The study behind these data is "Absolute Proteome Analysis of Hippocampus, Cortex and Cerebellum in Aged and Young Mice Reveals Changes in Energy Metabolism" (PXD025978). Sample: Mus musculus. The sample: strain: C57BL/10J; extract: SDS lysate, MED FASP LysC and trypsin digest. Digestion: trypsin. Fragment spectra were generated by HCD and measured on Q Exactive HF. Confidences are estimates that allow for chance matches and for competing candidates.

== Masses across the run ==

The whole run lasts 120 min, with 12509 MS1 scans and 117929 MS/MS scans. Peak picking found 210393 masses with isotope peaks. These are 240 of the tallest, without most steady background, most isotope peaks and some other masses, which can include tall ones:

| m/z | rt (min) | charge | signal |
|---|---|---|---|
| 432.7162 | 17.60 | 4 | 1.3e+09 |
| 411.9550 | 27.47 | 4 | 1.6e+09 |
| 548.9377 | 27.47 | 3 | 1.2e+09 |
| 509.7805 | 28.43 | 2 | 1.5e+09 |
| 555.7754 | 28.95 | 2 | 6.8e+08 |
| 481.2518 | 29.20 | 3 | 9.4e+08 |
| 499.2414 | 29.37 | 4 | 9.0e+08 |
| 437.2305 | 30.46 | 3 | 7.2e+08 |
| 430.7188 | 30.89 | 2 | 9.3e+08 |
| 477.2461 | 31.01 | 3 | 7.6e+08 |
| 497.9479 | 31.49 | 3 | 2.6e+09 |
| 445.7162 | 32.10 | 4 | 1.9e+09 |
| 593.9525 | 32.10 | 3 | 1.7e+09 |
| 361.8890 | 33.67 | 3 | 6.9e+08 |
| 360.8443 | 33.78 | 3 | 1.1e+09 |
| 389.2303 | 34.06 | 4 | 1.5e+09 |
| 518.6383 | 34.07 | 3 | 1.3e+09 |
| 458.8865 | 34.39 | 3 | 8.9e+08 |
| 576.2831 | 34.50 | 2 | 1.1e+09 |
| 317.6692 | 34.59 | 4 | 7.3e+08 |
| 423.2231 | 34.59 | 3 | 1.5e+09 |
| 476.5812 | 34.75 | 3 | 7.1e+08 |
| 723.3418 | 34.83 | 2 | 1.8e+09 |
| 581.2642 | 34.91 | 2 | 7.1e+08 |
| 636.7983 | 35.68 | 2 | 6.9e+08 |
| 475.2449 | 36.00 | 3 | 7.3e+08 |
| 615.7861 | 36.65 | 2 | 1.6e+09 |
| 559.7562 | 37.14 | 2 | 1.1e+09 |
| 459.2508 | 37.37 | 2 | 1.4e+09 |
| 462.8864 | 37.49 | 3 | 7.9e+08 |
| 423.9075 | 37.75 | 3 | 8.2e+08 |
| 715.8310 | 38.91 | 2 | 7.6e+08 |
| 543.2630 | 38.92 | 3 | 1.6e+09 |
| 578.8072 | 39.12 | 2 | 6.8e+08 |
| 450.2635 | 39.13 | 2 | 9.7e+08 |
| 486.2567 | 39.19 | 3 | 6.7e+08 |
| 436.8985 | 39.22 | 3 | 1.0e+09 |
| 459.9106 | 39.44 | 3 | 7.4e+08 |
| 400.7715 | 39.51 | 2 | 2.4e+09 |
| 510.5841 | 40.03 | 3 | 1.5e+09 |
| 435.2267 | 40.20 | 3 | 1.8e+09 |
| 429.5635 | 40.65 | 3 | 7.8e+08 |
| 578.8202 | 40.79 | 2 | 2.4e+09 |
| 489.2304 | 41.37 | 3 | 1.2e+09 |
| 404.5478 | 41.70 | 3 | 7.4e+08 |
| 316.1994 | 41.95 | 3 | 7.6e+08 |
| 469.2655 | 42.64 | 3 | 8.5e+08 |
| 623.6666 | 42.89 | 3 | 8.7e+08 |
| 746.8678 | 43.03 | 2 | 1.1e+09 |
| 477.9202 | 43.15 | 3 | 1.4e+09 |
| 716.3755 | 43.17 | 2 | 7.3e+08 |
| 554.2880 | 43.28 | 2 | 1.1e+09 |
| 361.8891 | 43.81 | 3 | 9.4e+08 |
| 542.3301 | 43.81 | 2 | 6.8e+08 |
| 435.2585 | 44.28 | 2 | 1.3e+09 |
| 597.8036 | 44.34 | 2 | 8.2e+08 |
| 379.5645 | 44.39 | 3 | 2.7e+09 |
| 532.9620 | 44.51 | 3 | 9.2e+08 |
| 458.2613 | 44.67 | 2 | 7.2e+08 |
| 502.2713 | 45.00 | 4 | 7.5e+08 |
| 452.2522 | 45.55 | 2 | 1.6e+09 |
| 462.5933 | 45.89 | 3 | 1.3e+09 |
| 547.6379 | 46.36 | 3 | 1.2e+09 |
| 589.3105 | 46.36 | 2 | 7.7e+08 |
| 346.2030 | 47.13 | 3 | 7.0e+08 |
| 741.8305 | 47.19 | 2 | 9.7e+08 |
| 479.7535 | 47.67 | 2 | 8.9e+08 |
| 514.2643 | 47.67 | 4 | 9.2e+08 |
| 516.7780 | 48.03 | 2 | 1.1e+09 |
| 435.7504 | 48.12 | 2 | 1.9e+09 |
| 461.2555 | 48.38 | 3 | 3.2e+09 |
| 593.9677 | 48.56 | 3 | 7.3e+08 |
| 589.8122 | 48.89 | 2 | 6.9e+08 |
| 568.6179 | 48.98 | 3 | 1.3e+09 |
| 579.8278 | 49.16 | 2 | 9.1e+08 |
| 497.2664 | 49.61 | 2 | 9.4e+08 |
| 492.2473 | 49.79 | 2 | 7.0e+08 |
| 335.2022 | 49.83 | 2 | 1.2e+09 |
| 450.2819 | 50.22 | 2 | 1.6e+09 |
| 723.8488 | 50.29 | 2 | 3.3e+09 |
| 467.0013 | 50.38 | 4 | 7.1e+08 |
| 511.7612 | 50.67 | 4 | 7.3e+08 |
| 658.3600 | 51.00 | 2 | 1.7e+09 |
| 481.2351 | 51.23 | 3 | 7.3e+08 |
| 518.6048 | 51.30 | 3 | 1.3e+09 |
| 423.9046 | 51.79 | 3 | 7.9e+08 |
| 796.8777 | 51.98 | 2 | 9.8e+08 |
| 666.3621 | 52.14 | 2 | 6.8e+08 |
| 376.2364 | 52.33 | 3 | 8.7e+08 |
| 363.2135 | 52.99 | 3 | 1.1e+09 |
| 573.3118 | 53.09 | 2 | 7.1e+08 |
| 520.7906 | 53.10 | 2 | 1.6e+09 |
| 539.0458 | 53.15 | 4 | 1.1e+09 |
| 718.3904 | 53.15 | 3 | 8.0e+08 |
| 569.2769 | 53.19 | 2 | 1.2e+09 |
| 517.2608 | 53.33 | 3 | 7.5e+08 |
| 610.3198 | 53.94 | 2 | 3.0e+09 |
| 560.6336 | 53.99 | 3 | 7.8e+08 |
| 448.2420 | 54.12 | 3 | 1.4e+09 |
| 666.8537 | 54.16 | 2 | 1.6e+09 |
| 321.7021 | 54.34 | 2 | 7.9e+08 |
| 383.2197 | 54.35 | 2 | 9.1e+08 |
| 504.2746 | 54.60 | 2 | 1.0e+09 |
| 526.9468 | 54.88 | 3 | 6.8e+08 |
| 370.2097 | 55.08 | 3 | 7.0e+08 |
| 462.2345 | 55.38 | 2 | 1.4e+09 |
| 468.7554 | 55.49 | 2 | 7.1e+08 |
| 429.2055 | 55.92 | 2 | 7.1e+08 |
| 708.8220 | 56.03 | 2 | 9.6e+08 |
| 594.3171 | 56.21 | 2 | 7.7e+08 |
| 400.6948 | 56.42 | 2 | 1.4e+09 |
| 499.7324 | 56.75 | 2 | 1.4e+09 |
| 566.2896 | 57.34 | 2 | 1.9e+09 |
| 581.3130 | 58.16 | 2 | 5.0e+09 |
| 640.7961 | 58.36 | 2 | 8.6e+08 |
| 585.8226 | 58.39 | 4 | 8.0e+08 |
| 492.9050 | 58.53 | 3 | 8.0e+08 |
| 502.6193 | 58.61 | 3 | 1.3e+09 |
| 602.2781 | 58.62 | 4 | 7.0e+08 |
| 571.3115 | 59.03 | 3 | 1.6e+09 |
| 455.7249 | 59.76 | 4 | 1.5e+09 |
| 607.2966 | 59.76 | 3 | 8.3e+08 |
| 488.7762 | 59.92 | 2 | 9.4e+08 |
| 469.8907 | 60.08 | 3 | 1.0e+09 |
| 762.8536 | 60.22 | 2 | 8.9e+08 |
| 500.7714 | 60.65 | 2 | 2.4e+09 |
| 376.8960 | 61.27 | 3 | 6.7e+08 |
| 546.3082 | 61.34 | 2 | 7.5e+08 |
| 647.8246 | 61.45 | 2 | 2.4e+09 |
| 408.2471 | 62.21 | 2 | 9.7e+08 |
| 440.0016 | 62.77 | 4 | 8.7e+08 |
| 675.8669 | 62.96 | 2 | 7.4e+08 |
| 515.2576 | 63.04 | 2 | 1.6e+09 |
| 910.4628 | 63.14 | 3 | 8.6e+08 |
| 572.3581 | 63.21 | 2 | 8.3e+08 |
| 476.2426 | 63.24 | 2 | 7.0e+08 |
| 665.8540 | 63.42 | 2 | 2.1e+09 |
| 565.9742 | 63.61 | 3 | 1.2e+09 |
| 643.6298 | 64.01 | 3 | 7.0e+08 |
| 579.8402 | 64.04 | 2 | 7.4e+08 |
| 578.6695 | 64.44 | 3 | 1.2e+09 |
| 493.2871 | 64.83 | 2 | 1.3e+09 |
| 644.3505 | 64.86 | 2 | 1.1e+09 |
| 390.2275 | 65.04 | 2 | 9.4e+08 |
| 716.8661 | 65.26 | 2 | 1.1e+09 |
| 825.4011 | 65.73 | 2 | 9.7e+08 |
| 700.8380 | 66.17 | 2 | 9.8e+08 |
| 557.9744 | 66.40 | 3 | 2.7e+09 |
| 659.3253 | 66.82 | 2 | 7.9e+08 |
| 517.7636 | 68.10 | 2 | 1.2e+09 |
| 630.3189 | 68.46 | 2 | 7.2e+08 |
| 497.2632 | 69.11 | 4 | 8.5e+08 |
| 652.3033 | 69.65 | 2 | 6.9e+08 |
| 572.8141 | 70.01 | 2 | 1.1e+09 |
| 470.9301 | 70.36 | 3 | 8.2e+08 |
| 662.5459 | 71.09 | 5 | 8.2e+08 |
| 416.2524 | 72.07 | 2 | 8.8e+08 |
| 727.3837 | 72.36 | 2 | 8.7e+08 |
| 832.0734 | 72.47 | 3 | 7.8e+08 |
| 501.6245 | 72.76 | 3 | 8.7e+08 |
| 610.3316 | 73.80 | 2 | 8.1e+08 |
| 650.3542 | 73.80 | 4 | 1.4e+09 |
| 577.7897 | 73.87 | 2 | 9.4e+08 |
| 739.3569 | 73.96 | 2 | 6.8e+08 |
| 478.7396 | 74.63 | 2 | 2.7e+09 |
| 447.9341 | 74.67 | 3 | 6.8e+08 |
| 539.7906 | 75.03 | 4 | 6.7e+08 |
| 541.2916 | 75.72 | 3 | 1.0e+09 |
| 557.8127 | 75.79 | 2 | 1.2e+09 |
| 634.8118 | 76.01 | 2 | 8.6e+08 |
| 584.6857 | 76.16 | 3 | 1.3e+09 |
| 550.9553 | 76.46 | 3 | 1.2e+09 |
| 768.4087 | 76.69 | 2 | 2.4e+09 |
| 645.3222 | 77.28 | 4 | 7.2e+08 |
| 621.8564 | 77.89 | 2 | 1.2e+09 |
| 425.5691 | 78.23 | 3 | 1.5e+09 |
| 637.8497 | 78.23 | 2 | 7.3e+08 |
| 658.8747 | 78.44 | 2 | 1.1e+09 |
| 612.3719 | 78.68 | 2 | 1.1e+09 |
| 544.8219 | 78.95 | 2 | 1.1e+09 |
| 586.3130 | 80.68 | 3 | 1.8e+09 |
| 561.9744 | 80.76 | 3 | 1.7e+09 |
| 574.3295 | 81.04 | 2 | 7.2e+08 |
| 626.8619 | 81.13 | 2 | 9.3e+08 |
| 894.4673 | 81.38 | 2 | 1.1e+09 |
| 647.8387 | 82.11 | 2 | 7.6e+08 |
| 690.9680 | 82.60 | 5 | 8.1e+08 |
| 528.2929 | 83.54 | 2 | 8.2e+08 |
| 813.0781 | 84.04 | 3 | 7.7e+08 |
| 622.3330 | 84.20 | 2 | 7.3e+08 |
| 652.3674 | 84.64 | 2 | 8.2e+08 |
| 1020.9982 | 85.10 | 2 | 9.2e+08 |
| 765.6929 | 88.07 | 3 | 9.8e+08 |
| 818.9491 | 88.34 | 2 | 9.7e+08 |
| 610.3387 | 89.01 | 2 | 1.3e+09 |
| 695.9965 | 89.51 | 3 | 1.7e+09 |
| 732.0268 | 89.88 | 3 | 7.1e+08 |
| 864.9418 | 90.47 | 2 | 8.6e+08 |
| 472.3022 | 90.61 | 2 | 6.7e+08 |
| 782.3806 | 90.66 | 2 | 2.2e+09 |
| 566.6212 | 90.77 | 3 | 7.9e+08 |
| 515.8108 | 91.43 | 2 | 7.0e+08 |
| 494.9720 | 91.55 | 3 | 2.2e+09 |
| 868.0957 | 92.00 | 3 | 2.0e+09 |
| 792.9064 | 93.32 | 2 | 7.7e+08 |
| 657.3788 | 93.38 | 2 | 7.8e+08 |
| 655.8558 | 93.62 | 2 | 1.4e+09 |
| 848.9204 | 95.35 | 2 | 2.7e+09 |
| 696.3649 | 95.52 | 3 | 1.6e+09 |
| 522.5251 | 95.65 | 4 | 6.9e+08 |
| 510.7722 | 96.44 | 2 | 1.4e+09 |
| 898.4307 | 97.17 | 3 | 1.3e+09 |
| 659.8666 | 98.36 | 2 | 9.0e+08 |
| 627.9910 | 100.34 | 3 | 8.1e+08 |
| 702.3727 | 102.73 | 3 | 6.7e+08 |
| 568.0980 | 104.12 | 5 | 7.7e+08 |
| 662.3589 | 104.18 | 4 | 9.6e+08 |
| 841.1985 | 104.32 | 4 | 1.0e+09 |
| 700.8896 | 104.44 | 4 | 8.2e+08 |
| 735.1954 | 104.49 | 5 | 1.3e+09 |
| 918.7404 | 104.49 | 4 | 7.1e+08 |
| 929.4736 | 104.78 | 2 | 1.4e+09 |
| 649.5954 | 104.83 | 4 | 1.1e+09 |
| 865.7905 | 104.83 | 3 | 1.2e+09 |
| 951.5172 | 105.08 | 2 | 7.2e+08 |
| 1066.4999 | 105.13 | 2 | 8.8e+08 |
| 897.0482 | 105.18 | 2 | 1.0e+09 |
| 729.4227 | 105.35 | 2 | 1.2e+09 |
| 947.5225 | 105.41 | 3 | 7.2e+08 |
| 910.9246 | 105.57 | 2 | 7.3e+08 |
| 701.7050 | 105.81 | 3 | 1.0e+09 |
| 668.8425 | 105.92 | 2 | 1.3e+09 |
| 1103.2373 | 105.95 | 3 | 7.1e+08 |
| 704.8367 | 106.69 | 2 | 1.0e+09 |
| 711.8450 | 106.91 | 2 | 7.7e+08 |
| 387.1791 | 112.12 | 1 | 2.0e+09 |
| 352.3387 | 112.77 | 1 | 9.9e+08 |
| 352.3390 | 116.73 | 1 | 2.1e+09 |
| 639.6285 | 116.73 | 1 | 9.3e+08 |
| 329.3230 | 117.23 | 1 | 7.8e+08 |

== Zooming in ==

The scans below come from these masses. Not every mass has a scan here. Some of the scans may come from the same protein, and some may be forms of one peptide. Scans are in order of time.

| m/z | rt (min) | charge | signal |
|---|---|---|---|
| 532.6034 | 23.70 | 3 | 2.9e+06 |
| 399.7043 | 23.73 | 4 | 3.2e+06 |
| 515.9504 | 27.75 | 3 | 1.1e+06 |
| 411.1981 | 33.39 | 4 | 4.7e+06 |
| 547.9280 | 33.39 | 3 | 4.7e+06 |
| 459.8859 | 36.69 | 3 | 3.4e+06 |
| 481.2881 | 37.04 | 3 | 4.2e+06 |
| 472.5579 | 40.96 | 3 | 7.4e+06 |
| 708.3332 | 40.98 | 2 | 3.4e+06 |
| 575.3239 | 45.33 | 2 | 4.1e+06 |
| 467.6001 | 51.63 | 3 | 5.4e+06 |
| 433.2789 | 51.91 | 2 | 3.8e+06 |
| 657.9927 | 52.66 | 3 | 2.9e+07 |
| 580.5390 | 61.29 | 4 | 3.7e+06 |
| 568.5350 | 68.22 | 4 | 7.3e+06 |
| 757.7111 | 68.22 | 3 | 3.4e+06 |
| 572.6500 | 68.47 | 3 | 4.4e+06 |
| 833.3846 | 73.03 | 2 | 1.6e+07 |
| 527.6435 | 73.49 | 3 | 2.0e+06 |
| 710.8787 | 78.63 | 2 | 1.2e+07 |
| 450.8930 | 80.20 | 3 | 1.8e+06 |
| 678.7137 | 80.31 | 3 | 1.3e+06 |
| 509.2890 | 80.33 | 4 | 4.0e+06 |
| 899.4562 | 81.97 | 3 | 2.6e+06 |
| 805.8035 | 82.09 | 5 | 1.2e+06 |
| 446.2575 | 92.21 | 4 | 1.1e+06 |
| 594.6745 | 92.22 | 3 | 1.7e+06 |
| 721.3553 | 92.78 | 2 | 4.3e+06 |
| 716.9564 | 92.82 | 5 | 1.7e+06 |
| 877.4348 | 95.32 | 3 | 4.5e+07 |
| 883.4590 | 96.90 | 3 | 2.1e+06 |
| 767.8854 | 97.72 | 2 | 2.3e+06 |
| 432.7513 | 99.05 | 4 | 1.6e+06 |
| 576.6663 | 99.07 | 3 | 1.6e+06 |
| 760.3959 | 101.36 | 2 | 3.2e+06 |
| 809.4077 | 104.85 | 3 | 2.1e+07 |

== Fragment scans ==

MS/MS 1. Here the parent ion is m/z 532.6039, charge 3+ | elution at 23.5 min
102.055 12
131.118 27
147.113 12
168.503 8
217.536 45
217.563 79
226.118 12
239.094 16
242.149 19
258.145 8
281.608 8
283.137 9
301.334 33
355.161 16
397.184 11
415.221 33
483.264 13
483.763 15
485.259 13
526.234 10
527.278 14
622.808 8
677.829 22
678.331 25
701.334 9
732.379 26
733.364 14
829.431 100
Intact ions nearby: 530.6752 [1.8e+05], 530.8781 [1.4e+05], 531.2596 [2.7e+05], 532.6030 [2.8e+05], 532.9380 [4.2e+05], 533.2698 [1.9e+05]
Marked peaks: 147.113 is y1+ +K; 732.379 is y6+; 829.431 is y7+ +P; 415.221 is y7++; 677.829 is y13++; 242.149 is b2+ +LQ; 355.161 is internal PQE; 102.055 is imm(E); 678.331 is y13++ 13C
Likeliest peptide: LQGGGPQEPPNSRMK, probability 0.85
From: a variant or close relative of Kinesin light chain 2 (Klc2, O88448)

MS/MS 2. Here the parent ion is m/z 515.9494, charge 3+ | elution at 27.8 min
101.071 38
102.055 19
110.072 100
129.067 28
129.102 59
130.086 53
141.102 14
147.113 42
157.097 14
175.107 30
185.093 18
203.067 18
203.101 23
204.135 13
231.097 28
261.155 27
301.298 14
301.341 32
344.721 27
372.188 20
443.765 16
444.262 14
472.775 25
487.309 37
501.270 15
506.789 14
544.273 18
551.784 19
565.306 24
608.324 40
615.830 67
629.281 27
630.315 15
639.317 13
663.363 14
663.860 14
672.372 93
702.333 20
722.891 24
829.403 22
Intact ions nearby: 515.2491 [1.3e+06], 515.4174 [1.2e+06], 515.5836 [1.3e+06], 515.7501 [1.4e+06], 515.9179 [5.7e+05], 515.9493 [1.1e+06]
Marked peaks: 147.113 is y1+ +K; 443.765 is y7++; 501.270 is y8++ +D; 565.306 is y9++ +Q; 615.830 is y10++ +T; 672.372 is y11++ +L; 722.891 is y12++ +T; 203.101 is b2+ +TT; 129.102 is y1-H2O+; 130.086 is y1-NH3+; 663.363 is y11-H2O++; 663.860 is y11-NH3++; 185.093 is b2-H2O+; 175.107 is a2+; 101.071 is imm(Q); 102.055 is imm(E)
Likeliest peptide: TTLTQDINREARK, probability 0.99
From: Unconventional myosin-IXa (Myo9a, Q8C170)

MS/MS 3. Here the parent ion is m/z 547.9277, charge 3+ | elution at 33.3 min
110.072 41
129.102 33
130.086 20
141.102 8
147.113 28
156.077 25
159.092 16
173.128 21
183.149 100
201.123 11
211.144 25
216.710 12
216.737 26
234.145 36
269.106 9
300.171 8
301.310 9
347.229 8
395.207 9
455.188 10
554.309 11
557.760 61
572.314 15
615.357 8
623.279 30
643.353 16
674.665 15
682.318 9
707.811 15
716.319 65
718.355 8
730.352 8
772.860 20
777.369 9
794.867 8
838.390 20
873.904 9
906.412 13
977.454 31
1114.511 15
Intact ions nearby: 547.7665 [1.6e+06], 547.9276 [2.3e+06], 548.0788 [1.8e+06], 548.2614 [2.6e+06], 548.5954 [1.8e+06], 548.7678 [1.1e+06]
Marked peaks: 147.113 is y1+ +K; 234.145 is y2+ +S; 777.369 is y6+; 906.412 is y7+ +E; 977.454 is y8+ +A; 1114.511 is y9+ +H; 557.760 is y9++; 623.279 is y10++ +M; 716.319 is y11++ +W; 772.860 is y12++ +I; 211.144 is b2+ +PI; 129.102 is y1-H2O+; 130.086 is y1-NH3+; 707.811 is y11-NH3++; 718.355 is b6-H2O+; 183.149 is a2+; 269.106 is internal MH; 300.171 is internal IW; 455.188 is internal WMH; 110.072 is imm(H); 159.092 is imm(W)
Likeliest peptide: PIWMHAEEREESK, probability 0.99
From: Kinesin light chain 2 (Klc2, O88448)

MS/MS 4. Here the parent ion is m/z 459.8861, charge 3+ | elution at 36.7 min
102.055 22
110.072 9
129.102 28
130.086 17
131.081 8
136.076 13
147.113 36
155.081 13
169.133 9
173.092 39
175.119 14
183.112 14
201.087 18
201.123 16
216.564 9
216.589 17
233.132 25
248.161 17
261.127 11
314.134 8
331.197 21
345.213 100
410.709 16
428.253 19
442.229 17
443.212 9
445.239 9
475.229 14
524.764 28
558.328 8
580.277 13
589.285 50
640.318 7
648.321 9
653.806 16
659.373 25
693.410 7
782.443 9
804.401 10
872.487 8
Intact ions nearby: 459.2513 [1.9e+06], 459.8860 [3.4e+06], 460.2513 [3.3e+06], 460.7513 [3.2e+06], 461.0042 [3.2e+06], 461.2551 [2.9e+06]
Marked peaks: 175.119 is y1+ +R; 410.709 is y5++; 475.229 is y6++ +E; 524.764 is y7++ +V; 589.285 is y8++ +E; 653.806 is y9++ +E; 201.087 is b2+ +AE; 640.318 is y4-NH3+; 580.277 is y8-H2O++; 173.092 is a2+; 102.055 is imm(E); 136.076 is imm(Y)
Likeliest peptide: AEEVEYYYRR, probability 0.99
From: Kinesin light chain 2 (Klc2, O88448)
Probable co-eluting peptide: M[Oxidation]LTINPSK (2+), giving 147.113 is y1+; 261.127 is b2+; 331.197 is y3+; 445.239 is y4+; 558.328 is y5+; 659.373 is y6+

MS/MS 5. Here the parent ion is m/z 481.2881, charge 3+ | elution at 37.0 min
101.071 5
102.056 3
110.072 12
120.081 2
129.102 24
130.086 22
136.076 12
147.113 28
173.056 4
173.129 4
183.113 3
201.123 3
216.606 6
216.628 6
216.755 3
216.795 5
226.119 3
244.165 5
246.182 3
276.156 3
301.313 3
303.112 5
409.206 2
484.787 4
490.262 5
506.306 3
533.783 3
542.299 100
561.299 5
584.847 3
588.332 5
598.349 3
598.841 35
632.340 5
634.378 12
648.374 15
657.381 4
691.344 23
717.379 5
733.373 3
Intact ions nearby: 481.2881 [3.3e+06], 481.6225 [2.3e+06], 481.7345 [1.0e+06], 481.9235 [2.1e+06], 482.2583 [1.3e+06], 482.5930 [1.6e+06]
Marked peaks: 147.113 is y1+ +K; 246.182 is y2+ +V; 484.787 is b8++; 542.299 is b9++ +D; 598.841 is b10++ +L; 648.374 is b11++ +V; 129.102 is y1-H2O+; 130.086 is y1-NH3+; 533.783 is b9-NH3++; 101.071 is imm(Q); 102.056 is imm(E)
Likeliest peptide: ALRRTLQEDLVK, probability 0.85
From: DNA-directed RNA polymerase II subunit RPB1 (Polr2a, P08775)

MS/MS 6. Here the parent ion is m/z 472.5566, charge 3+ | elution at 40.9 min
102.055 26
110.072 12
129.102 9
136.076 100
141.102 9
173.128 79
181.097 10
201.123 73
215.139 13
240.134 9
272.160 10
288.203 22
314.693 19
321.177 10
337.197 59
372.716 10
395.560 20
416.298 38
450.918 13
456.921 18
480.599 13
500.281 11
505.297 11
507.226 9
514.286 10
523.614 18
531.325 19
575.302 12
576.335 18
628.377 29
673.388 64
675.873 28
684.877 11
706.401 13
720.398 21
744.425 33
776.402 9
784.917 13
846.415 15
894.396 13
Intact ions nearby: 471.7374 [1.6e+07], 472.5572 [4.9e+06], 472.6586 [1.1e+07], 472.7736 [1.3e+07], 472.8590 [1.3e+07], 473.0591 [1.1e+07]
Marked peaks: 894.396 is y8+; 507.226 is y9-H2O++; 215.139 is a2+; 102.055 is imm(E); 110.072 is imm(H)
Likeliest peptide: LEAAHTLEDCASR, probability 0.60
From: Kinesin light chain 2 (Klc2, O88448), if the peptide is right

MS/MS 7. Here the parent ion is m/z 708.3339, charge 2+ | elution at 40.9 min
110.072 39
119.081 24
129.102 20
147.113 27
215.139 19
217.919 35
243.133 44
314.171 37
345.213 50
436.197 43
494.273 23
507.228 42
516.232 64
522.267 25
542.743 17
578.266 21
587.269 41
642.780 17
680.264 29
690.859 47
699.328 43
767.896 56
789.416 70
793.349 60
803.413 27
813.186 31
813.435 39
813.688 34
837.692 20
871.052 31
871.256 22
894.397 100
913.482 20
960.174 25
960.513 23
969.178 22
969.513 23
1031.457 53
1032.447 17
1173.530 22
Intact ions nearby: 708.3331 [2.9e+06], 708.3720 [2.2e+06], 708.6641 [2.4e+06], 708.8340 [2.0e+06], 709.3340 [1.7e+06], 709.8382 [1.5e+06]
Marked peaks: 436.197 is y4+; 680.264 is y6+ +ED; 793.349 is y7+ +L; 894.397 is y8+ +T; 1031.457 is y9+ +H; 516.232 is y9++; 1173.530 is y11+ +AA; 587.269 is y11++; 243.133 is b2+ +LE; 314.171 is b3+ +A; 522.267 is b5+ +AH; 507.228 is y9-H2O++; 542.743 is y10-H2O++; 578.266 is y11-H2O++; 642.780 is y12-H2O++; 215.139 is a2+; 494.273 is a5+; 699.328 is prec-H2O++; 110.072 is imm(H)
Likeliest peptide: LEAAHTLEDCASR, probability 0.99
From: Kinesin light chain 2 (Klc2, O88448)

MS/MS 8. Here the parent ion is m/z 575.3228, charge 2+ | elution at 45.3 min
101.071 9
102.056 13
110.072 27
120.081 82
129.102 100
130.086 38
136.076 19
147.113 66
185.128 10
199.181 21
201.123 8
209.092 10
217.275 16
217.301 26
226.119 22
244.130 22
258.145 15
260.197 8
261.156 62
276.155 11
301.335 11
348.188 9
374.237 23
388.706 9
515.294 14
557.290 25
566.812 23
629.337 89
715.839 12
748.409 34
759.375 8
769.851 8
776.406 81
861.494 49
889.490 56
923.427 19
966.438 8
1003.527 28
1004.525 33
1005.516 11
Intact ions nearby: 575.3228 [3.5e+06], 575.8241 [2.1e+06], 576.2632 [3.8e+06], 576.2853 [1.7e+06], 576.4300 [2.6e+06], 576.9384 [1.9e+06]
Marked peaks: 147.113 is y1+ +K; 261.156 is y2+ +N; 374.237 is y3+ +L; 515.294 is b5+; 629.337 is b6+ +N; 776.406 is b7+ +F; 388.706 is b7++; 889.490 is b8+ +L; 1003.527 is b9+ +N; 129.102 is y1-H2O+; 130.086 is y1-NH3+; 244.130 is y2-NH3+; 759.375 is b7-NH3+; 748.409 is a7+; 861.494 is a8+; 566.812 is prec-NH3++; 201.123 is internal SL; 120.081 is imm(F); 1004.525 is b9+ 13C
Likeliest peptide: RASSLNFLNK, probability 0.99
From: Kinesin light chain 2 (Klc2, O88448)

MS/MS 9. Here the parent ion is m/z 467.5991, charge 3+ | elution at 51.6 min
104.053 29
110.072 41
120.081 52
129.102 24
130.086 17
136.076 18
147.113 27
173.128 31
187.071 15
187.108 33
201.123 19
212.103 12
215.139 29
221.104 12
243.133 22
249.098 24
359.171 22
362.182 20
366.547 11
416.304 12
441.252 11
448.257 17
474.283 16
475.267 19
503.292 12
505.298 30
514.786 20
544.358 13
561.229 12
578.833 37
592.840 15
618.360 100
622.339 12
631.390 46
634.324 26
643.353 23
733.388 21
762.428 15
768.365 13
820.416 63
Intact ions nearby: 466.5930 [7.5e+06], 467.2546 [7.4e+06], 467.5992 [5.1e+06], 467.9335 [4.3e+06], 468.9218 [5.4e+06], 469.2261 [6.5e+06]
Marked peaks: 147.113 is y1+ +K; 416.304 is y3+ +IR; 544.358 is y4+ +Q; 631.390 is y5+ +S; 762.428 is y6+ +M; 129.102 is y1-H2O+; 130.086 is y1-NH3+; 249.098 is b2-NH3+; 362.182 is b3-NH3+; 474.283 is b4-H2O+; 475.267 is b4-NH3+; 622.339 is b5-NH3+; 104.053 is imm(M); 110.072 is imm(H); 120.081 is imm(F)
Likeliest peptide: QHLLFMSQIRK, probability 0.99
From: Kinesin light chain 2 (Klc2, O88448)

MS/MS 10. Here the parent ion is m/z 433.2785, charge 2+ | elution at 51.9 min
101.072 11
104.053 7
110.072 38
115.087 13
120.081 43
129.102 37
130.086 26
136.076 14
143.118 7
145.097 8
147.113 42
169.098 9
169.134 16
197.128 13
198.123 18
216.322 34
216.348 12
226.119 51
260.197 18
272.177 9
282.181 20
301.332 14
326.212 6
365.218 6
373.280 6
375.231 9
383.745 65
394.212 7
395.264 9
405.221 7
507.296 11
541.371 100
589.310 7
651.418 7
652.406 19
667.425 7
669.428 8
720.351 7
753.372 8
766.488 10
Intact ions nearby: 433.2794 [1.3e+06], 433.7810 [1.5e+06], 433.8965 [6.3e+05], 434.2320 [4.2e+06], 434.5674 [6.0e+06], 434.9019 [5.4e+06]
Marked peaks: 147.113 is y1+ +K; 260.197 is y2+ +L; 373.280 is y3+ +I; 541.371 is y5+ +PA; 669.428 is y6+ +Q; 766.488 is y7+ +P; 383.745 is y7++; 197.128 is b2+ +VP; 129.102 is y1-H2O+; 130.086 is y1-NH3+; 652.406 is y6-NH3+; 375.231 is y7-NH3++; 169.134 is a2+; 169.098 is internal PA; 198.123 is internal PQ-CO; 226.119 is internal PQ; 282.181 is internal PAI; 395.264 is internal PAIL; 507.296 is internal PQPAI; 101.072 is imm(Q)
Likeliest peptide: VPQPAILK, probability 0.99
From: DNA-directed RNA polymerase II subunit RPB1 (Polr2a, P08775)

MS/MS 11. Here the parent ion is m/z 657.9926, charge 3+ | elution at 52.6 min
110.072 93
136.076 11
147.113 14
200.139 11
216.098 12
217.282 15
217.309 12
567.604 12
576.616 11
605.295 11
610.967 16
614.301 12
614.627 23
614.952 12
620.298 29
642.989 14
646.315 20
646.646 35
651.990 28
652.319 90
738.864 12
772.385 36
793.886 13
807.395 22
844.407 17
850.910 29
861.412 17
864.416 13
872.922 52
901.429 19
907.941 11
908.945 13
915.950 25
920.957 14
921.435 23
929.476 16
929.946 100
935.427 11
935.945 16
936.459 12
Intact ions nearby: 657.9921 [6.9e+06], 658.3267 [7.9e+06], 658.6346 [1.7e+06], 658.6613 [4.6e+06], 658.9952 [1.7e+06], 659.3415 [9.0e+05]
Marked peaks: 844.407 is y20++; 872.922 is y21++ +G; 901.429 is y22++ +G; 614.301 is b15++; 807.395 is y19-NH3++; 864.416 is y21-NH3++; 605.295 is b15-H2O++; 200.139 is a3+; 651.990 is prec-H2O+++; 652.319 is prec-NH3+++
Likeliest peptide: GLGGGGSRSSPGSVAASPSGGGGR, probability 0.60
From: Oxysterol-binding protein-related protein 10 (Osbpl10, S4R1M9), if the peptide is right

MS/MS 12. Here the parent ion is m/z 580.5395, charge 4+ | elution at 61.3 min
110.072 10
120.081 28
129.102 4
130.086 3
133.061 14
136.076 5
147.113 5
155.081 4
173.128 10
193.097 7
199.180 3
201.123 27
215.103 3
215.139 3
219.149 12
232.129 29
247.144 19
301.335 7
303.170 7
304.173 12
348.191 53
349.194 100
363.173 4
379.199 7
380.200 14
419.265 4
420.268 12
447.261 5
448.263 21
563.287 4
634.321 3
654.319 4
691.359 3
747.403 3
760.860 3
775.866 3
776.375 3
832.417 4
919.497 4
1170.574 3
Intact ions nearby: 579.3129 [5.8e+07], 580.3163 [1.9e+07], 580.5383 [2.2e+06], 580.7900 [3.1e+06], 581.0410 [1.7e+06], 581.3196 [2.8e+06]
Marked peaks: 147.113 is y1+ +K; 691.359 is y6+; 1170.574 is y11+; 654.319 is y12++ +H; 775.866 is y14++ +GW; 832.417 is y15++ +L; 155.081 is b2+ +PG; 129.102 is y1-H2O+; 130.086 is y1-NH3+; 110.072 is imm(H)
Likeliest peptide: PGASETILGWHGPTSHSTDQLK, probability 0.90
From: Oxysterol-binding protein-related protein 10 (Osbpl10, S4R1M9)

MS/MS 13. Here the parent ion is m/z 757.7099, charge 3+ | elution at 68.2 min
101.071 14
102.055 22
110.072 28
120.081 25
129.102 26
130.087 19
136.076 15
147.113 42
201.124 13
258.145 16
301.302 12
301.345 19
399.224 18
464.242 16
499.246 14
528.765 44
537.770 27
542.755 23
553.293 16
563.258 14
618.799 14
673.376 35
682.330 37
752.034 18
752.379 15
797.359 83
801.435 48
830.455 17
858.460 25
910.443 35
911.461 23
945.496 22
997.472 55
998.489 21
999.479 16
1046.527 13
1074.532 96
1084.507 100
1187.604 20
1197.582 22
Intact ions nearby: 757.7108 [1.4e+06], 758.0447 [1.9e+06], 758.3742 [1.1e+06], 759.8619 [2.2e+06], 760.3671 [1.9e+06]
Marked peaks: 147.113 is y1+ +K; 553.293 is y4+ +FCR; 682.330 is y5+ +E; 797.359 is y6+ +D; 910.443 is y7+ +I; 997.472 is y8+ +S; 499.246 is y8++; 1084.507 is y9+ +S; 542.755 is y9++; 1197.582 is y10+ +I; 673.376 is b6+; 801.435 is b7+ +Q; 858.460 is b8+ +G; 945.496 is b9+ +S; 1074.532 is b10+ +E; 537.770 is b10++; 1187.604 is b11+ +I; 129.102 is y1-H2O+; 130.087 is y1-NH3+; 464.242 is b9-H2O++; 528.765 is b10-H2O++; 752.034 is prec-NH3+++; 201.124 is internal IS; 101.071 is imm(Q); 102.055 is imm(E); 120.081 is imm(F)
Likeliest peptide: AAFRQVQGSEISSIDEFCRK, probability 0.99
From: Vacuolar protein sorting-associated protein 28 homolog (Vps28, Q9D1C8)

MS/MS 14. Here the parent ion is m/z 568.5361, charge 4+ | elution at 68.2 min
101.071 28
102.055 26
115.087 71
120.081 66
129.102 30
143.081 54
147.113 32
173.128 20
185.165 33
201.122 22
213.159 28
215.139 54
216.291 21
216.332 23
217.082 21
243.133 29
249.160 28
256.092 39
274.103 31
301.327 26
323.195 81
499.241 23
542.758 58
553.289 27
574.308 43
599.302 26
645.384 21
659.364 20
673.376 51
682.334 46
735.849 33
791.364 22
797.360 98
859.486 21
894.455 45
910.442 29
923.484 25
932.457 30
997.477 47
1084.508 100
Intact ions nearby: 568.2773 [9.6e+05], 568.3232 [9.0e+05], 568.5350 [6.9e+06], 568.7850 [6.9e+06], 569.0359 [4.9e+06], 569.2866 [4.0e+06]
Same neutral mass as scan 13, at another charge and at about the same time. The peaks in common include that scan's y4+, y5+, y6+, y7+, y8+, y8++, y9+ and y9++.
Marked peaks: 147.113 is y1+ +K; 553.289 is y4+ +FCR; 682.334 is y5+ +E; 797.360 is y6+ +D; 910.442 is y7+ +I; 997.477 is y8+ +S; 499.241 is y8++; 1084.508 is y9+ +S; 542.758 is y9++; 599.302 is y10++ +I; 735.849 is y13++ +GSE; 143.081 is b2+ +AA; 574.308 is b5+ +FRQ; 673.376 is b6+ +V; 129.102 is y1-H2O+; 791.364 is y14-NH3++; 115.087 is a2+; 645.384 is a6+; 173.128 is internal IS-CO; 201.122 is internal IS; 215.139 is internal EI-CO; 217.082 is internal SE; 243.133 is internal EI; 256.092 is internal GSE-H2O; 274.103 is internal GSE; 101.071 is imm(Q); 102.055 is imm(E); 120.081 is imm(F)
Likeliest peptide: AAFRQVQGSEISSIDEFCRK, probability 0.99
From: Vacuolar protein sorting-associated protein 28 homolog (Vps28, Q9D1C8)

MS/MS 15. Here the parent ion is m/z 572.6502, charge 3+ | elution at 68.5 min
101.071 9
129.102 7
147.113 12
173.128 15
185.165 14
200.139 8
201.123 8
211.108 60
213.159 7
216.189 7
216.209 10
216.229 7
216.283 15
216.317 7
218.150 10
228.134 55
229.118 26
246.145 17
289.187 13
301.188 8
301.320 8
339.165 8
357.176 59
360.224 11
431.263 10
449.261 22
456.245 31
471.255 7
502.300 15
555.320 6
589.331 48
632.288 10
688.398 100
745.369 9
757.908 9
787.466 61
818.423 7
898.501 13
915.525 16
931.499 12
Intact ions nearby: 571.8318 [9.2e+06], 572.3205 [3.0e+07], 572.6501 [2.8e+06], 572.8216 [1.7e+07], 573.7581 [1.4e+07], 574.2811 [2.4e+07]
Marked peaks: 147.113 is y1+ +K; 218.150 is y2+ +A; 289.187 is y3+ +A; 360.224 is y4+ +A; 431.263 is y5+ +A; 502.300 is y6+ +A; 129.102 is y1-H2O+; 200.139 is y2-H2O+; 201.123 is y2-NH3+
Likeliest peptide: EGTRVASIETGLAAAAAK, probability 0.90

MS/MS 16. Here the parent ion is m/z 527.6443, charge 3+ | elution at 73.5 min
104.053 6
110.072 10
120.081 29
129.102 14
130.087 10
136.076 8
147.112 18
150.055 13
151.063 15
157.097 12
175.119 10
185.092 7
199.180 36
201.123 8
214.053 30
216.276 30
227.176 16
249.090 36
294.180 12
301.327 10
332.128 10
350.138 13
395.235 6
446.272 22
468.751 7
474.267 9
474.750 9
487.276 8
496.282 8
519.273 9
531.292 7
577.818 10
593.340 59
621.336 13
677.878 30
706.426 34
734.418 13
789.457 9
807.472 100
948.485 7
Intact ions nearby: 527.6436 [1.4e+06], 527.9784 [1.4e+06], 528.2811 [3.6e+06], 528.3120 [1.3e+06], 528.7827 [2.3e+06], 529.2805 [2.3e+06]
Marked peaks: 147.112 is y1+ +K; 294.180 is y2+ +F; 577.818 is y9++; 621.336 is y10++ +S; 677.878 is y11++ +L; 734.418 is y12++ +L; 227.176 is b2+ +IL; 129.102 is y1-H2O+; 130.087 is y1-NH3+; 446.272 is b8-NH3++; 199.180 is a2+; 110.072 is imm(H); 120.081 is imm(F)
Likeliest peptide: ILLSPERVHEIFK, probability 0.99
From: DNA-directed RNA polymerase II subunit RPB1 (Polr2a, P08775)

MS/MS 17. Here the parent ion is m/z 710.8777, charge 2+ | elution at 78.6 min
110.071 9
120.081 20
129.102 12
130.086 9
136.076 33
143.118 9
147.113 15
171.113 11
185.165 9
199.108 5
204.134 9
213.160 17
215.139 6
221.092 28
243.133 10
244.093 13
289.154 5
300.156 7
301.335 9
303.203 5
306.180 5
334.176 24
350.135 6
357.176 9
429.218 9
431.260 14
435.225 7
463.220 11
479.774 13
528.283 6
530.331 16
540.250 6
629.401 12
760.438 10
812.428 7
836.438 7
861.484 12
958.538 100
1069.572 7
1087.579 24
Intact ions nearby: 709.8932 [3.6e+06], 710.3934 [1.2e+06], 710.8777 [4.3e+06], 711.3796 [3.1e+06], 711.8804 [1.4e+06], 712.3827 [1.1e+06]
Marked peaks: 147.113 is y1+ +K; 303.203 is y3+ +GV; 431.260 is y4+ +Q; 530.331 is y5+ +V; 629.401 is y6+ +V; 760.438 is y7+ +M; 861.484 is y8+ +T; 958.538 is y9+ +P; 479.774 is y9++; 1087.579 is y10+ +E; 221.092 is b2+ +YG; 334.176 is b3+ +I; 463.220 is b4+ +E; 129.102 is y1-H2O+; 130.086 is y1-NH3+; 1069.572 is y10-H2O+; 306.180 is a3+; 435.225 is a4+; 143.118 is internal GI-CO; 171.113 is internal GI; 199.108 is internal PT; 215.139 is internal IE-CO; 243.133 is internal IE; 300.156 is internal GIE; 429.218 is internal PTMV; 528.283 is internal PTMVV; 136.076 is imm(Y)
Likeliest peptide: YGIEPTMVVQGVK, probability 0.99
From: Ubiquitin-like modifier-activating enzyme 6 (Uba6, Q8C7R4)

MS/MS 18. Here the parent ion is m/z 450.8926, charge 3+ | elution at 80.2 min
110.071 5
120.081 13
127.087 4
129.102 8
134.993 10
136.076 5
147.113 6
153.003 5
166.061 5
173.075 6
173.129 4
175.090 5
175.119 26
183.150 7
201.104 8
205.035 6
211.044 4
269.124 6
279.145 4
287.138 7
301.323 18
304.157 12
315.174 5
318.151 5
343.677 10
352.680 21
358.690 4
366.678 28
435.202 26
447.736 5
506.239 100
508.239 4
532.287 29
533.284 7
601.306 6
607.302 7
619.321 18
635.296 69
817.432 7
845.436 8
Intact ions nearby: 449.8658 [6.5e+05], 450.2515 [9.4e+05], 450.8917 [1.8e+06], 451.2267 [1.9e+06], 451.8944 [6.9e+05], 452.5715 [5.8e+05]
Marked peaks: 175.119 is y1+ +R; 435.202 is y3+ +ME; 506.239 is y4+ +A; 619.321 is y5+ +L; 358.690 is y6++ +P; 532.287 is b4+; 635.296 is b5+ +C; 318.151 is b5++; 366.678 is b6++ +P; 845.436 is b7+ +L; 287.138 is y2-NH3+; 601.306 is y5-H2O+; 607.302 is a5+; 120.081 is imm(F)
Likeliest peptide: FRLDCPLAMER, probability 0.99
From: Vacuolar protein sorting-associated protein 28 homolog (Vps28, Q9D1C8)

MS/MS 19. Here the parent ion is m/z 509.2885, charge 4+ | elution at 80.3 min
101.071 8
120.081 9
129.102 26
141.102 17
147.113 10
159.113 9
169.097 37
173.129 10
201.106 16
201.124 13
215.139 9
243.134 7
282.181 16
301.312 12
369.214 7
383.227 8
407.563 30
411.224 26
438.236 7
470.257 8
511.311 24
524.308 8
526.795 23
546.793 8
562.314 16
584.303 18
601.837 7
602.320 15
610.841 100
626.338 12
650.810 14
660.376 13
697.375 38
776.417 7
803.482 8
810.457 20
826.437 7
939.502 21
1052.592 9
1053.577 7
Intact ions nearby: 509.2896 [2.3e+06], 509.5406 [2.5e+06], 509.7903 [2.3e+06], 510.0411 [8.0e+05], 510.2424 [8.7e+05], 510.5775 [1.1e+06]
Marked peaks: 147.113 is y1+ +K; 810.457 is y7+; 939.502 is y8+ +E; 470.257 is y8++; 1052.592 is y9+ +L; 526.795 is y9++; 129.102 is y1-H2O+; 369.214 is b6-NH3++; 101.071 is imm(Q)
Likeliest peptide: RKLENIVELEQDLGHLK, probability 0.90
From: Nuclear factor erythroid 2-related factor 2 (Nfe2l2, Q60795)

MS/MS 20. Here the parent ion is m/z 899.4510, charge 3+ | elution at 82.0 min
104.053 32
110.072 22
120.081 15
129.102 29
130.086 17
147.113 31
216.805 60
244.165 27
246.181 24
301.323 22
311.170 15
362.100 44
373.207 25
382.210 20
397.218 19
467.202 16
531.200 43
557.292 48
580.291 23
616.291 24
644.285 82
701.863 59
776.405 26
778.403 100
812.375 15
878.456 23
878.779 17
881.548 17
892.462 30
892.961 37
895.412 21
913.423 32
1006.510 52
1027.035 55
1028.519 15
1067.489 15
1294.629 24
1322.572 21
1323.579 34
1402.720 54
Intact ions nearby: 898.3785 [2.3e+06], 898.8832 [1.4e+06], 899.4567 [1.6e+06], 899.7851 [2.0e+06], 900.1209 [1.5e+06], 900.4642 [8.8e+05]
Marked peaks: 147.113 is y1+ +K; 246.181 is y2+ +V; 1006.510 is y8+; 1402.720 is y12+; 701.863 is y12++; 892.462 is y17++; 1027.035 is y20++ +PAT; 531.200 is b4+; 644.285 is b5+ +I; 812.375 is b7+ +PA; 913.423 is b8+ +T; 1067.489 is b10+ +PG; 1294.629 is b13+ +VGA; 129.102 is y1-H2O+; 130.086 is y1-NH3+; 467.202 is b4-CH4SO+; 580.291 is b5-CH4SO+; 895.412 is b8-H2O+; 616.291 is a5+; 311.170 is internal PGVG; 382.210 is internal PGVGA; 397.218 is internal PGNK; 104.053 is imm(M); 110.072 is imm(H); 120.081 is imm(F); 892.961 is y17++ 13C
Likeliest peptide: [Acetyl]-M[Oxidation]FHGIPATPGVGAPGNKPELYEEVK, probability 0.90
From: Vacuolar protein sorting-associated protein 28 homolog (Vps28, Q9D1C8)

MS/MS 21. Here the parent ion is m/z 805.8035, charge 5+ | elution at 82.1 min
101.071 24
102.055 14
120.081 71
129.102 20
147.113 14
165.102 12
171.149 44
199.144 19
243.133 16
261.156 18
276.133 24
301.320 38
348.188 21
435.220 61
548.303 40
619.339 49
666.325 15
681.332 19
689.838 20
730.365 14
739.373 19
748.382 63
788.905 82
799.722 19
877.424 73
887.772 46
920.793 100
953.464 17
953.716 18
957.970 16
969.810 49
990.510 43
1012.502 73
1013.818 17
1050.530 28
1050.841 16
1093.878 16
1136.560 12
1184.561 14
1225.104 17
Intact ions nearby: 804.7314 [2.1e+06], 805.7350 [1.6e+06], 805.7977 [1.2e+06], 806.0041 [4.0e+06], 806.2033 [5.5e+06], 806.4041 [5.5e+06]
Marked peaks: 147.113 is y1+ +K; 261.156 is y2+ +N; 348.188 is y3+ +S; 435.220 is y4+ +S; 548.303 is y5+ +L; 619.339 is y6+ +A; 748.382 is y7+ +E; 877.424 is y8+ +E; 990.510 is y9+ +L; 1225.104 is y22++; 199.144 is b2+ +VV; 739.373 is b13++; 788.905 is b14++ +V; 887.772 is b24+++; 920.793 is b25+++ +V; 969.810 is b26+++ +F; 1012.502 is b27+++ +Q; 129.102 is y1-H2O+; 730.365 is y7-H2O+; 171.149 is a2+; 243.133 is internal LE; 276.133 is internal FQ; 101.071 is imm(Q); 102.055 is imm(E); 120.081 is imm(F)
Likeliest peptide: VVQTDETARKPDHVPVSSEDERNAVFQLEEALSSNK, probability 0.90
From: Ubiquitin-like modifier-activating enzyme 6 (Uba6, Q8C7R4)

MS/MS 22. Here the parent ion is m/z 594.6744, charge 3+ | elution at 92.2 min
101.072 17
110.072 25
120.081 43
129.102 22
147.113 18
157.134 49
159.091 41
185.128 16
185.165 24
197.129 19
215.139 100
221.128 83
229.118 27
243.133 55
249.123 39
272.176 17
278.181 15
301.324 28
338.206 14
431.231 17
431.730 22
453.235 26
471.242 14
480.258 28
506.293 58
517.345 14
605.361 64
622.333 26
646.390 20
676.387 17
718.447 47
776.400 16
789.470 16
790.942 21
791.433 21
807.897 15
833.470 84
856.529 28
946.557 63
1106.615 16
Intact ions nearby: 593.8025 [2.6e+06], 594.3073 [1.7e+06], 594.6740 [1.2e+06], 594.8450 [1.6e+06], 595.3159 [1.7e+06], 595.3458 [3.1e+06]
Marked peaks: 147.113 is y1+ +K; 517.345 is y4+ +TRL; 646.390 is y5+ +E; 856.529 is y7+ +PL; 1106.615 is y9+ +CF; 622.333 is y10++ +H; 185.128 is b2+ +AL; 129.102 is y1-H2O+; 790.942 is y13-NH3++; 157.134 is a2+; 101.072 is imm(Q); 110.072 is imm(H); 120.081 is imm(F)
Likeliest peptide: ALQLLHCFPLETRLK, probability 0.99
From: Ubiquitin-like modifier-activating enzyme 6 (Uba6, Q8C7R4)

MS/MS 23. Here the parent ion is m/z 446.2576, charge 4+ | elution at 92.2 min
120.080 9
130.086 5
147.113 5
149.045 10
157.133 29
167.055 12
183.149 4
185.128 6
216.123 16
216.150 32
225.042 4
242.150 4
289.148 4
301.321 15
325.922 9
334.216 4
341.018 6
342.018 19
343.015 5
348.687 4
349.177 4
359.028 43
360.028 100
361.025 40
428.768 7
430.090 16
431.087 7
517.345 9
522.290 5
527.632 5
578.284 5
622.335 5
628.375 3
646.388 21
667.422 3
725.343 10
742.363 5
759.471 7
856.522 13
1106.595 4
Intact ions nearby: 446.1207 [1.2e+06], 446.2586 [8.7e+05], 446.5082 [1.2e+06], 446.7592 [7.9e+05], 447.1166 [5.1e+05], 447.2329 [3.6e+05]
Same neutral mass as scan 22, in a different charge state and at about the same time. Shared peaks include that scan's b2+, y1+, y4+, y5+, y7+, y9+ and y10++.
Marked peaks: 147.113 is y1+ +K; 517.345 is y4+ +TRL; 646.388 is y5+ +E; 759.471 is y6+ +L; 856.522 is y7+ +P; 428.768 is y7++; 1106.595 is y9+ +CF; 622.335 is y10++ +H; 185.128 is b2+ +AL; 130.086 is y1-NH3+; 628.375 is y5-H2O+; 157.133 is a2+; 120.080 is imm(F)
Likeliest peptide: ALQLLHCFPLETRLK, probability 0.99
From: Ubiquitin-like modifier-activating enzyme 6 (Uba6, Q8C7R4)

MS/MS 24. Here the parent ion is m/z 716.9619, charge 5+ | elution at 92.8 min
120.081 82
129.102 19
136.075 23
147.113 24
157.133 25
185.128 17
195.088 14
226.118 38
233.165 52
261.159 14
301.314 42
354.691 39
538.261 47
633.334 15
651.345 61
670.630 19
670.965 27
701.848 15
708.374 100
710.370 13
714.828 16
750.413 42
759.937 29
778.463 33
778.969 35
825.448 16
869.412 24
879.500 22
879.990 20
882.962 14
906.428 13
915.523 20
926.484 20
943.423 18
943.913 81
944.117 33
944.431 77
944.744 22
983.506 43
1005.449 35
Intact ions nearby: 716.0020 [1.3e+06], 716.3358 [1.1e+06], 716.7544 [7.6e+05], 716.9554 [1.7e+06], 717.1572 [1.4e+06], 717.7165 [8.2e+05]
Marked peaks: 147.113 is y1+ +K; 708.374 is y6+; 354.691 is y6++; 701.848 is y12++; 944.117 is y24+++; 195.088 is b2+ +GH; 538.261 is b5+ +TEI; 651.345 is b6+ +I; 750.413 is b7+ +V; 129.102 is y1-H2O+; 633.334 is b6-H2O+; 120.081 is imm(F); 136.075 is imm(Y)
Likeliest peptide: GHTEIIVPQLTESYNSHRDPPEEEIPFCTLK picked at isotope +1, probability 0.55
From: Ubiquitin-like modifier-activating enzyme 6 (Uba6, Q8C7R4), if the peptide is right

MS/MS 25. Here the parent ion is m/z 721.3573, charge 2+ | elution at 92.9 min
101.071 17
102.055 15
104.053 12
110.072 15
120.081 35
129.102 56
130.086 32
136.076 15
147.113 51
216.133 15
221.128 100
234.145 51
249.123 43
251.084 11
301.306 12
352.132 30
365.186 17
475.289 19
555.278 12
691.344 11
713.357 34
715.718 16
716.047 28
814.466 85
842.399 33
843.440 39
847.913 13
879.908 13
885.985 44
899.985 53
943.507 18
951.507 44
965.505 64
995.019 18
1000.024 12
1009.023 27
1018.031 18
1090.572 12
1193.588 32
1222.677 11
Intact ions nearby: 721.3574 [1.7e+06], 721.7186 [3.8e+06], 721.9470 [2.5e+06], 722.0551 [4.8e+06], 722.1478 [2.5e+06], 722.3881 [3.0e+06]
Marked peaks: 147.113 is y1+ +K; 475.289 is y4+ +SQI; 814.466 is y7+ +PLE; 943.507 is y8+ +E; 1090.572 is y9+ +F; 1193.588 is y10+ +C; 249.123 is b2+ +TF; 352.132 is b3+ +C; 129.102 is y1-H2O+; 130.086 is y1-NH3+; 221.128 is a2+; 555.278 is internal PLESQ; 101.071 is imm(Q); 102.055 is imm(E); 120.081 is imm(F)
Likeliest peptide: TFCFEPLESQIK, probability 0.99
From: Ubiquitin-like modifier-activating enzyme 6 (Uba6, Q8C7R4)
Probable co-eluting peptide: NLRDVDEVSSLLRTSIMSK (3+), giving 234.145 is y2+; 365.186 is y3+; 713.357 is b6+; 842.399 is b7+; 1222.677 is y11+

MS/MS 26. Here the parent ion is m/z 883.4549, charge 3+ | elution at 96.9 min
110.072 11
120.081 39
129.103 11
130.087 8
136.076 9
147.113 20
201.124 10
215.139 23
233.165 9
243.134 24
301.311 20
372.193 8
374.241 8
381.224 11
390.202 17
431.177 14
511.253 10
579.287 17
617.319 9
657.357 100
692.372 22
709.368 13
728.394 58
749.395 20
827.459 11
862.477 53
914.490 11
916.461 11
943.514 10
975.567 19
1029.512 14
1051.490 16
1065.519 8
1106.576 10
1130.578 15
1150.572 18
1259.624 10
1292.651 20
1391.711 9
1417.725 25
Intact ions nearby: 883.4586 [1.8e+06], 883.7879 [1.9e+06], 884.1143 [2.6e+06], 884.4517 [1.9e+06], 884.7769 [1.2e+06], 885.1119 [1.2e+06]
Marked peaks: 147.113 is y1+ +K; 381.224 is y3+ +PH; 1051.490 is y9+; 1150.572 is y10+ +V; 1417.725 is y13+ +PGI; 709.368 is y13++; 916.461 is y17++; 243.134 is b2+ +EI; 390.202 is b3+ +F; 129.103 is y1-H2O+; 130.087 is y1-NH3+; 372.193 is b3-H2O+; 215.139 is a2+; 374.241 is internal IFI; 110.072 is imm(H); 120.081 is imm(F)
Likeliest peptide: EIFISNITQANPGIVTCLESHPHK, probability 0.90
From: Ubiquitin-like modifier-activating enzyme 6 (Uba6, Q8C7R4)

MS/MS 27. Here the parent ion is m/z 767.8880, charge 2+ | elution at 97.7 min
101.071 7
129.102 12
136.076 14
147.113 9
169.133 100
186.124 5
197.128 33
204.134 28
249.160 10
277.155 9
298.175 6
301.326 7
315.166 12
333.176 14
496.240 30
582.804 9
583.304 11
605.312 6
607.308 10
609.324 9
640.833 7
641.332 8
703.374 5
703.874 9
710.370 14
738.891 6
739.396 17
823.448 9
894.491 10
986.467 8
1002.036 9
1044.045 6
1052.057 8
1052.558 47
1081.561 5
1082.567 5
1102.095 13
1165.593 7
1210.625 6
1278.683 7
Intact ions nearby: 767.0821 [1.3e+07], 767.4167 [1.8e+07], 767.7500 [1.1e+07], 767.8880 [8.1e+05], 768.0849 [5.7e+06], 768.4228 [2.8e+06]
Marked peaks: 147.113 is y1+ +K; 607.308 is y5+; 986.467 is y8+ +YCI; 277.155 is b2+ +LY; 129.102 is y1-H2O+; 703.374 is y6-NH3+; 249.160 is a2+; 136.076 is imm(Y)
Likeliest peptide: LYATVYCIPFSEK picked at isotope +1, probability 0.70
From: Ubiquitin-like modifier-activating enzyme 6 (Uba6, Q8C7R4), if the peptide is right

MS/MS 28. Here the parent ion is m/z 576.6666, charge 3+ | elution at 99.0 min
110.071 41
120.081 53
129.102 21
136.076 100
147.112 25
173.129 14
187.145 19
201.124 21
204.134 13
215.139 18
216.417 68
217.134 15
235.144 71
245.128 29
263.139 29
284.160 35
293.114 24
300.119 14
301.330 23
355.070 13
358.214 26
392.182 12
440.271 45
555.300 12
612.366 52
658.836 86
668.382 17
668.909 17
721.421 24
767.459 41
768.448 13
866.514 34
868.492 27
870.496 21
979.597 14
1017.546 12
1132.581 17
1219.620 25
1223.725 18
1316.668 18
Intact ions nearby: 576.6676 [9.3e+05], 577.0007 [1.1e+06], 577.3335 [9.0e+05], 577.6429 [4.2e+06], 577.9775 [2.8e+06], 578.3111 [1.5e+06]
Marked peaks: 147.112 is y1+ +K; 440.271 is y3+ +HR; 555.300 is y4+ +D; 668.382 is y5+ +L; 767.459 is y6+ +V; 866.514 is y7+ +V; 979.597 is y8+ +I; 1223.725 is y10+ +PF; 612.366 is y10++; 668.909 is y11++ +L; 263.139 is b2+ +VY; 392.182 is b3+ +E; 129.102 is y1-H2O+; 245.128 is b2-H2O+; 235.144 is a2+; 293.114 is internal YE; 358.214 is internal LPF; 110.071 is imm(H); 120.081 is imm(F); 136.076 is imm(Y)
Likeliest peptide: VYELPFIVVLDHRK, probability 0.99
From: Diacylglycerol lipase-beta (Daglb, Q91WC9)

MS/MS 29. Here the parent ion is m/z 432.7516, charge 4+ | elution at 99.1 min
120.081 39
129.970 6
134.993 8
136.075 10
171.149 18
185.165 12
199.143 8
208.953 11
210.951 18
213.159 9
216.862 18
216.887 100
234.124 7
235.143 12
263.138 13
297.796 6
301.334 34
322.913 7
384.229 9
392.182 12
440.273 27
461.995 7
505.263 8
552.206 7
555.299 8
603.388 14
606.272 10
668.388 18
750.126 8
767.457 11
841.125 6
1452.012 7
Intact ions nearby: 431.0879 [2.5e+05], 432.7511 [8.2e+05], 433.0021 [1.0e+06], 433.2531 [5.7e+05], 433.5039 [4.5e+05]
Same neutral mass as scan 28, in a different charge state and at about the same time. The peaks in common include scan 28's b2+, b3+, y3+, y4+, y5+ and y6+.
Marked peaks: 440.273 is y3+ +HRK; 555.299 is y4+ +D; 668.388 is y5+ +L; 767.457 is y6+ +V; 384.229 is y6++; 263.138 is b2+ +VY; 392.182 is b3+ +E; 505.263 is b4+ +L; 235.143 is a2+; 120.081 is imm(F); 136.075 is imm(Y)
Likeliest peptide: VYELPFIVVLDHRK, probability 0.99
From: Diacylglycerol lipase-beta (Daglb, Q91WC9)

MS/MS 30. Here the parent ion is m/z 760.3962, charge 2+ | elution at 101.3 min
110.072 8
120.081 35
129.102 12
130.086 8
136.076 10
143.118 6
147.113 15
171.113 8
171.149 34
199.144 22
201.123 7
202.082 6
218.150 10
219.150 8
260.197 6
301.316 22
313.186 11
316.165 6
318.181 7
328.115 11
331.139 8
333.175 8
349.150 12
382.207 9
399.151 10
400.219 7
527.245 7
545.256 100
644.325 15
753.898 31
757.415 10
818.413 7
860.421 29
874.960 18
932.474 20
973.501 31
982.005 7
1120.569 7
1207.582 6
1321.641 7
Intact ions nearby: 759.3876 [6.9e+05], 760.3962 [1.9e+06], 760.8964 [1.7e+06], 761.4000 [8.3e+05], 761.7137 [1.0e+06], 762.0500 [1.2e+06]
Marked peaks: 147.113 is y1+ +K; 218.150 is y2+ +A; 333.175 is y3+ +D; 545.256 is y5+ +PD; 644.325 is y6+ +V; 757.415 is y7+ +L; 860.421 is y8+ +C; 973.501 is y9+ +L; 1120.569 is y10+ +F; 1321.641 is y12+ +NS; 199.144 is b2+ +VV; 313.186 is b3+ +N; 400.219 is b4+ +S; 129.102 is y1-H2O+; 130.086 is y1-NH3+; 201.123 is y2-NH3+; 527.245 is y5-H2O+; 382.207 is b4-H2O+; 171.149 is a2+; 202.082 is internal NS; 328.115 is internal PDD; 331.139 is internal NSF-H2O; 349.150 is internal NSF; 399.151 is internal PDDA; 120.081 is imm(F)
Likeliest peptide: VVNSFLCLVPDDAK, probability 0.99
From: FHF complex subunit HOOK interacting protein 2A (Fhip2a, Q8CDM8)

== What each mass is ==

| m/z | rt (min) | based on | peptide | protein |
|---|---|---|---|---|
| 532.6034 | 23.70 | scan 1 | LQGGGPQEPPNSRMK | a variant or close relative of Klc2 |
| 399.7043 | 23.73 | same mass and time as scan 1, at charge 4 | LQGGGPQEPPNSRMK | a variant or close relative of Klc2 |
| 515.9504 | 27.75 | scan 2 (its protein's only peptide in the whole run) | TTLTQDINREARK | Myo9a (rests on one peptide) |
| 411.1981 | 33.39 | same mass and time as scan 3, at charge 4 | PIWMHAEEREESK | Klc2 |
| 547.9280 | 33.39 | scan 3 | PIWMHAEEREESK | Klc2 |
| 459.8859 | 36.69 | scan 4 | AEEVEYYYRR | Klc2 |
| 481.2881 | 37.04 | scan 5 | ALRRTLQEDLVK | Polr2a |
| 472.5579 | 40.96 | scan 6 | LEAAHTLEDCASR (uncertain) | Klc2, if the peptide is right |
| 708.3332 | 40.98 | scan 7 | LEAAHTLEDCASR | Klc2 |
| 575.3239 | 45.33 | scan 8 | RASSLNFLNK | Klc2 |
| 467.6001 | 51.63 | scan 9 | QHLLFMSQIRK | Klc2 |
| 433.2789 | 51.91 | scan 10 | VPQPAILK | Polr2a |
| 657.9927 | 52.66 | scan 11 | GLGGGGSRSSPGSVAASPSGGGGR (uncertain) | Osbpl10, if the peptide is right |
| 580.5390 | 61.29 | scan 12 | PGASETILGWHGPTSHSTDQLK | Osbpl10 |
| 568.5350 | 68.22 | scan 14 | AAFRQVQGSEISSIDEFCRK | Vps28 |
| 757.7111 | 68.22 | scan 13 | AAFRQVQGSEISSIDEFCRK | Vps28 |
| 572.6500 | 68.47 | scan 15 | EGTRVASIETGLAAAAAK | - |
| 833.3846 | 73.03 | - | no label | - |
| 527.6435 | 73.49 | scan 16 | ILLSPERVHEIFK | Polr2a |
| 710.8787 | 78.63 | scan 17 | YGIEPTMVVQGVK | Uba6 |
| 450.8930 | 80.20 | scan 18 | FRLDCPLAMER | Vps28 |
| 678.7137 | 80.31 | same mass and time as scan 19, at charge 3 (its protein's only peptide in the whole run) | RKLENIVELEQDLGHLK | Nfe2l2 (rests on one peptide) |
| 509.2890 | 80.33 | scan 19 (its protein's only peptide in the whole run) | RKLENIVELEQDLGHLK | Nfe2l2 (rests on one peptide) |
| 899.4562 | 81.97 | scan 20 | [Acetyl]-M[Oxidation]FHGIPATPGVGAPGNKPELYEEVK | Vps28 |
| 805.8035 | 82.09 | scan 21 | VVQTDETARKPDHVPVSSEDERNAVFQLEEALSSNK | Uba6 |
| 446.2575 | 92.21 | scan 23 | ALQLLHCFPLETRLK | Uba6 |
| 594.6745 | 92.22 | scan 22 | ALQLLHCFPLETRLK | Uba6 |
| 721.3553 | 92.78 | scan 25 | TFCFEPLESQIK | Uba6 |
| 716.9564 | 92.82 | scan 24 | GHTEIIVPQLTESYNSHRDPPEEEIPFCTLK picked at isotope +1 (uncertain) | Uba6, if the peptide is right |
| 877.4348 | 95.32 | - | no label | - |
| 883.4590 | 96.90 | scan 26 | EIFISNITQANPGIVTCLESHPHK | Uba6 |
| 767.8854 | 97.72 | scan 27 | LYATVYCIPFSEK picked at isotope +1 (uncertain) | Uba6, if the peptide is right |
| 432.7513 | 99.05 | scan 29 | VYELPFIVVLDHRK | Daglb |
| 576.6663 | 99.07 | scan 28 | VYELPFIVVLDHRK | Daglb |
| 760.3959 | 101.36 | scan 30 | VVNSFLCLVPDDAK | Fhip2a |
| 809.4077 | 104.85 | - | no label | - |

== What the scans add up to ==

- Scans 1, 3, 4, 7, 8 and 9: 6 peptides of Kinesin light chain 2 (Klc2, O88448) or of its close relatives. Scan 6 may belong here too.
- Scans 5, 10 and 16: 3 peptides of DNA-directed RNA polymerase II subunit RPB1 (Polr2a, P08775). These scans cover residues 214-226, 574-581 and 929-940 of its 1970 residues.
- Scans 13, 14, 18 and 20: 3 peptides of Vacuolar protein sorting-associated protein 28 homolog (Vps28, Q9D1C8). These scans cover residues 1-25 and 79-109 of its 221 residues.
- Scans 17, 21, 22, 23, 25 and 26: 5 peptides of Ubiquitin-like modifier-activating enzyme 6 (Uba6, Q8C7R4). These scans cover residues 215-238, 296-307, 715-729, 801-836 and 979-991 of its 1053 residues. Scans 24 and 27 may belong here too.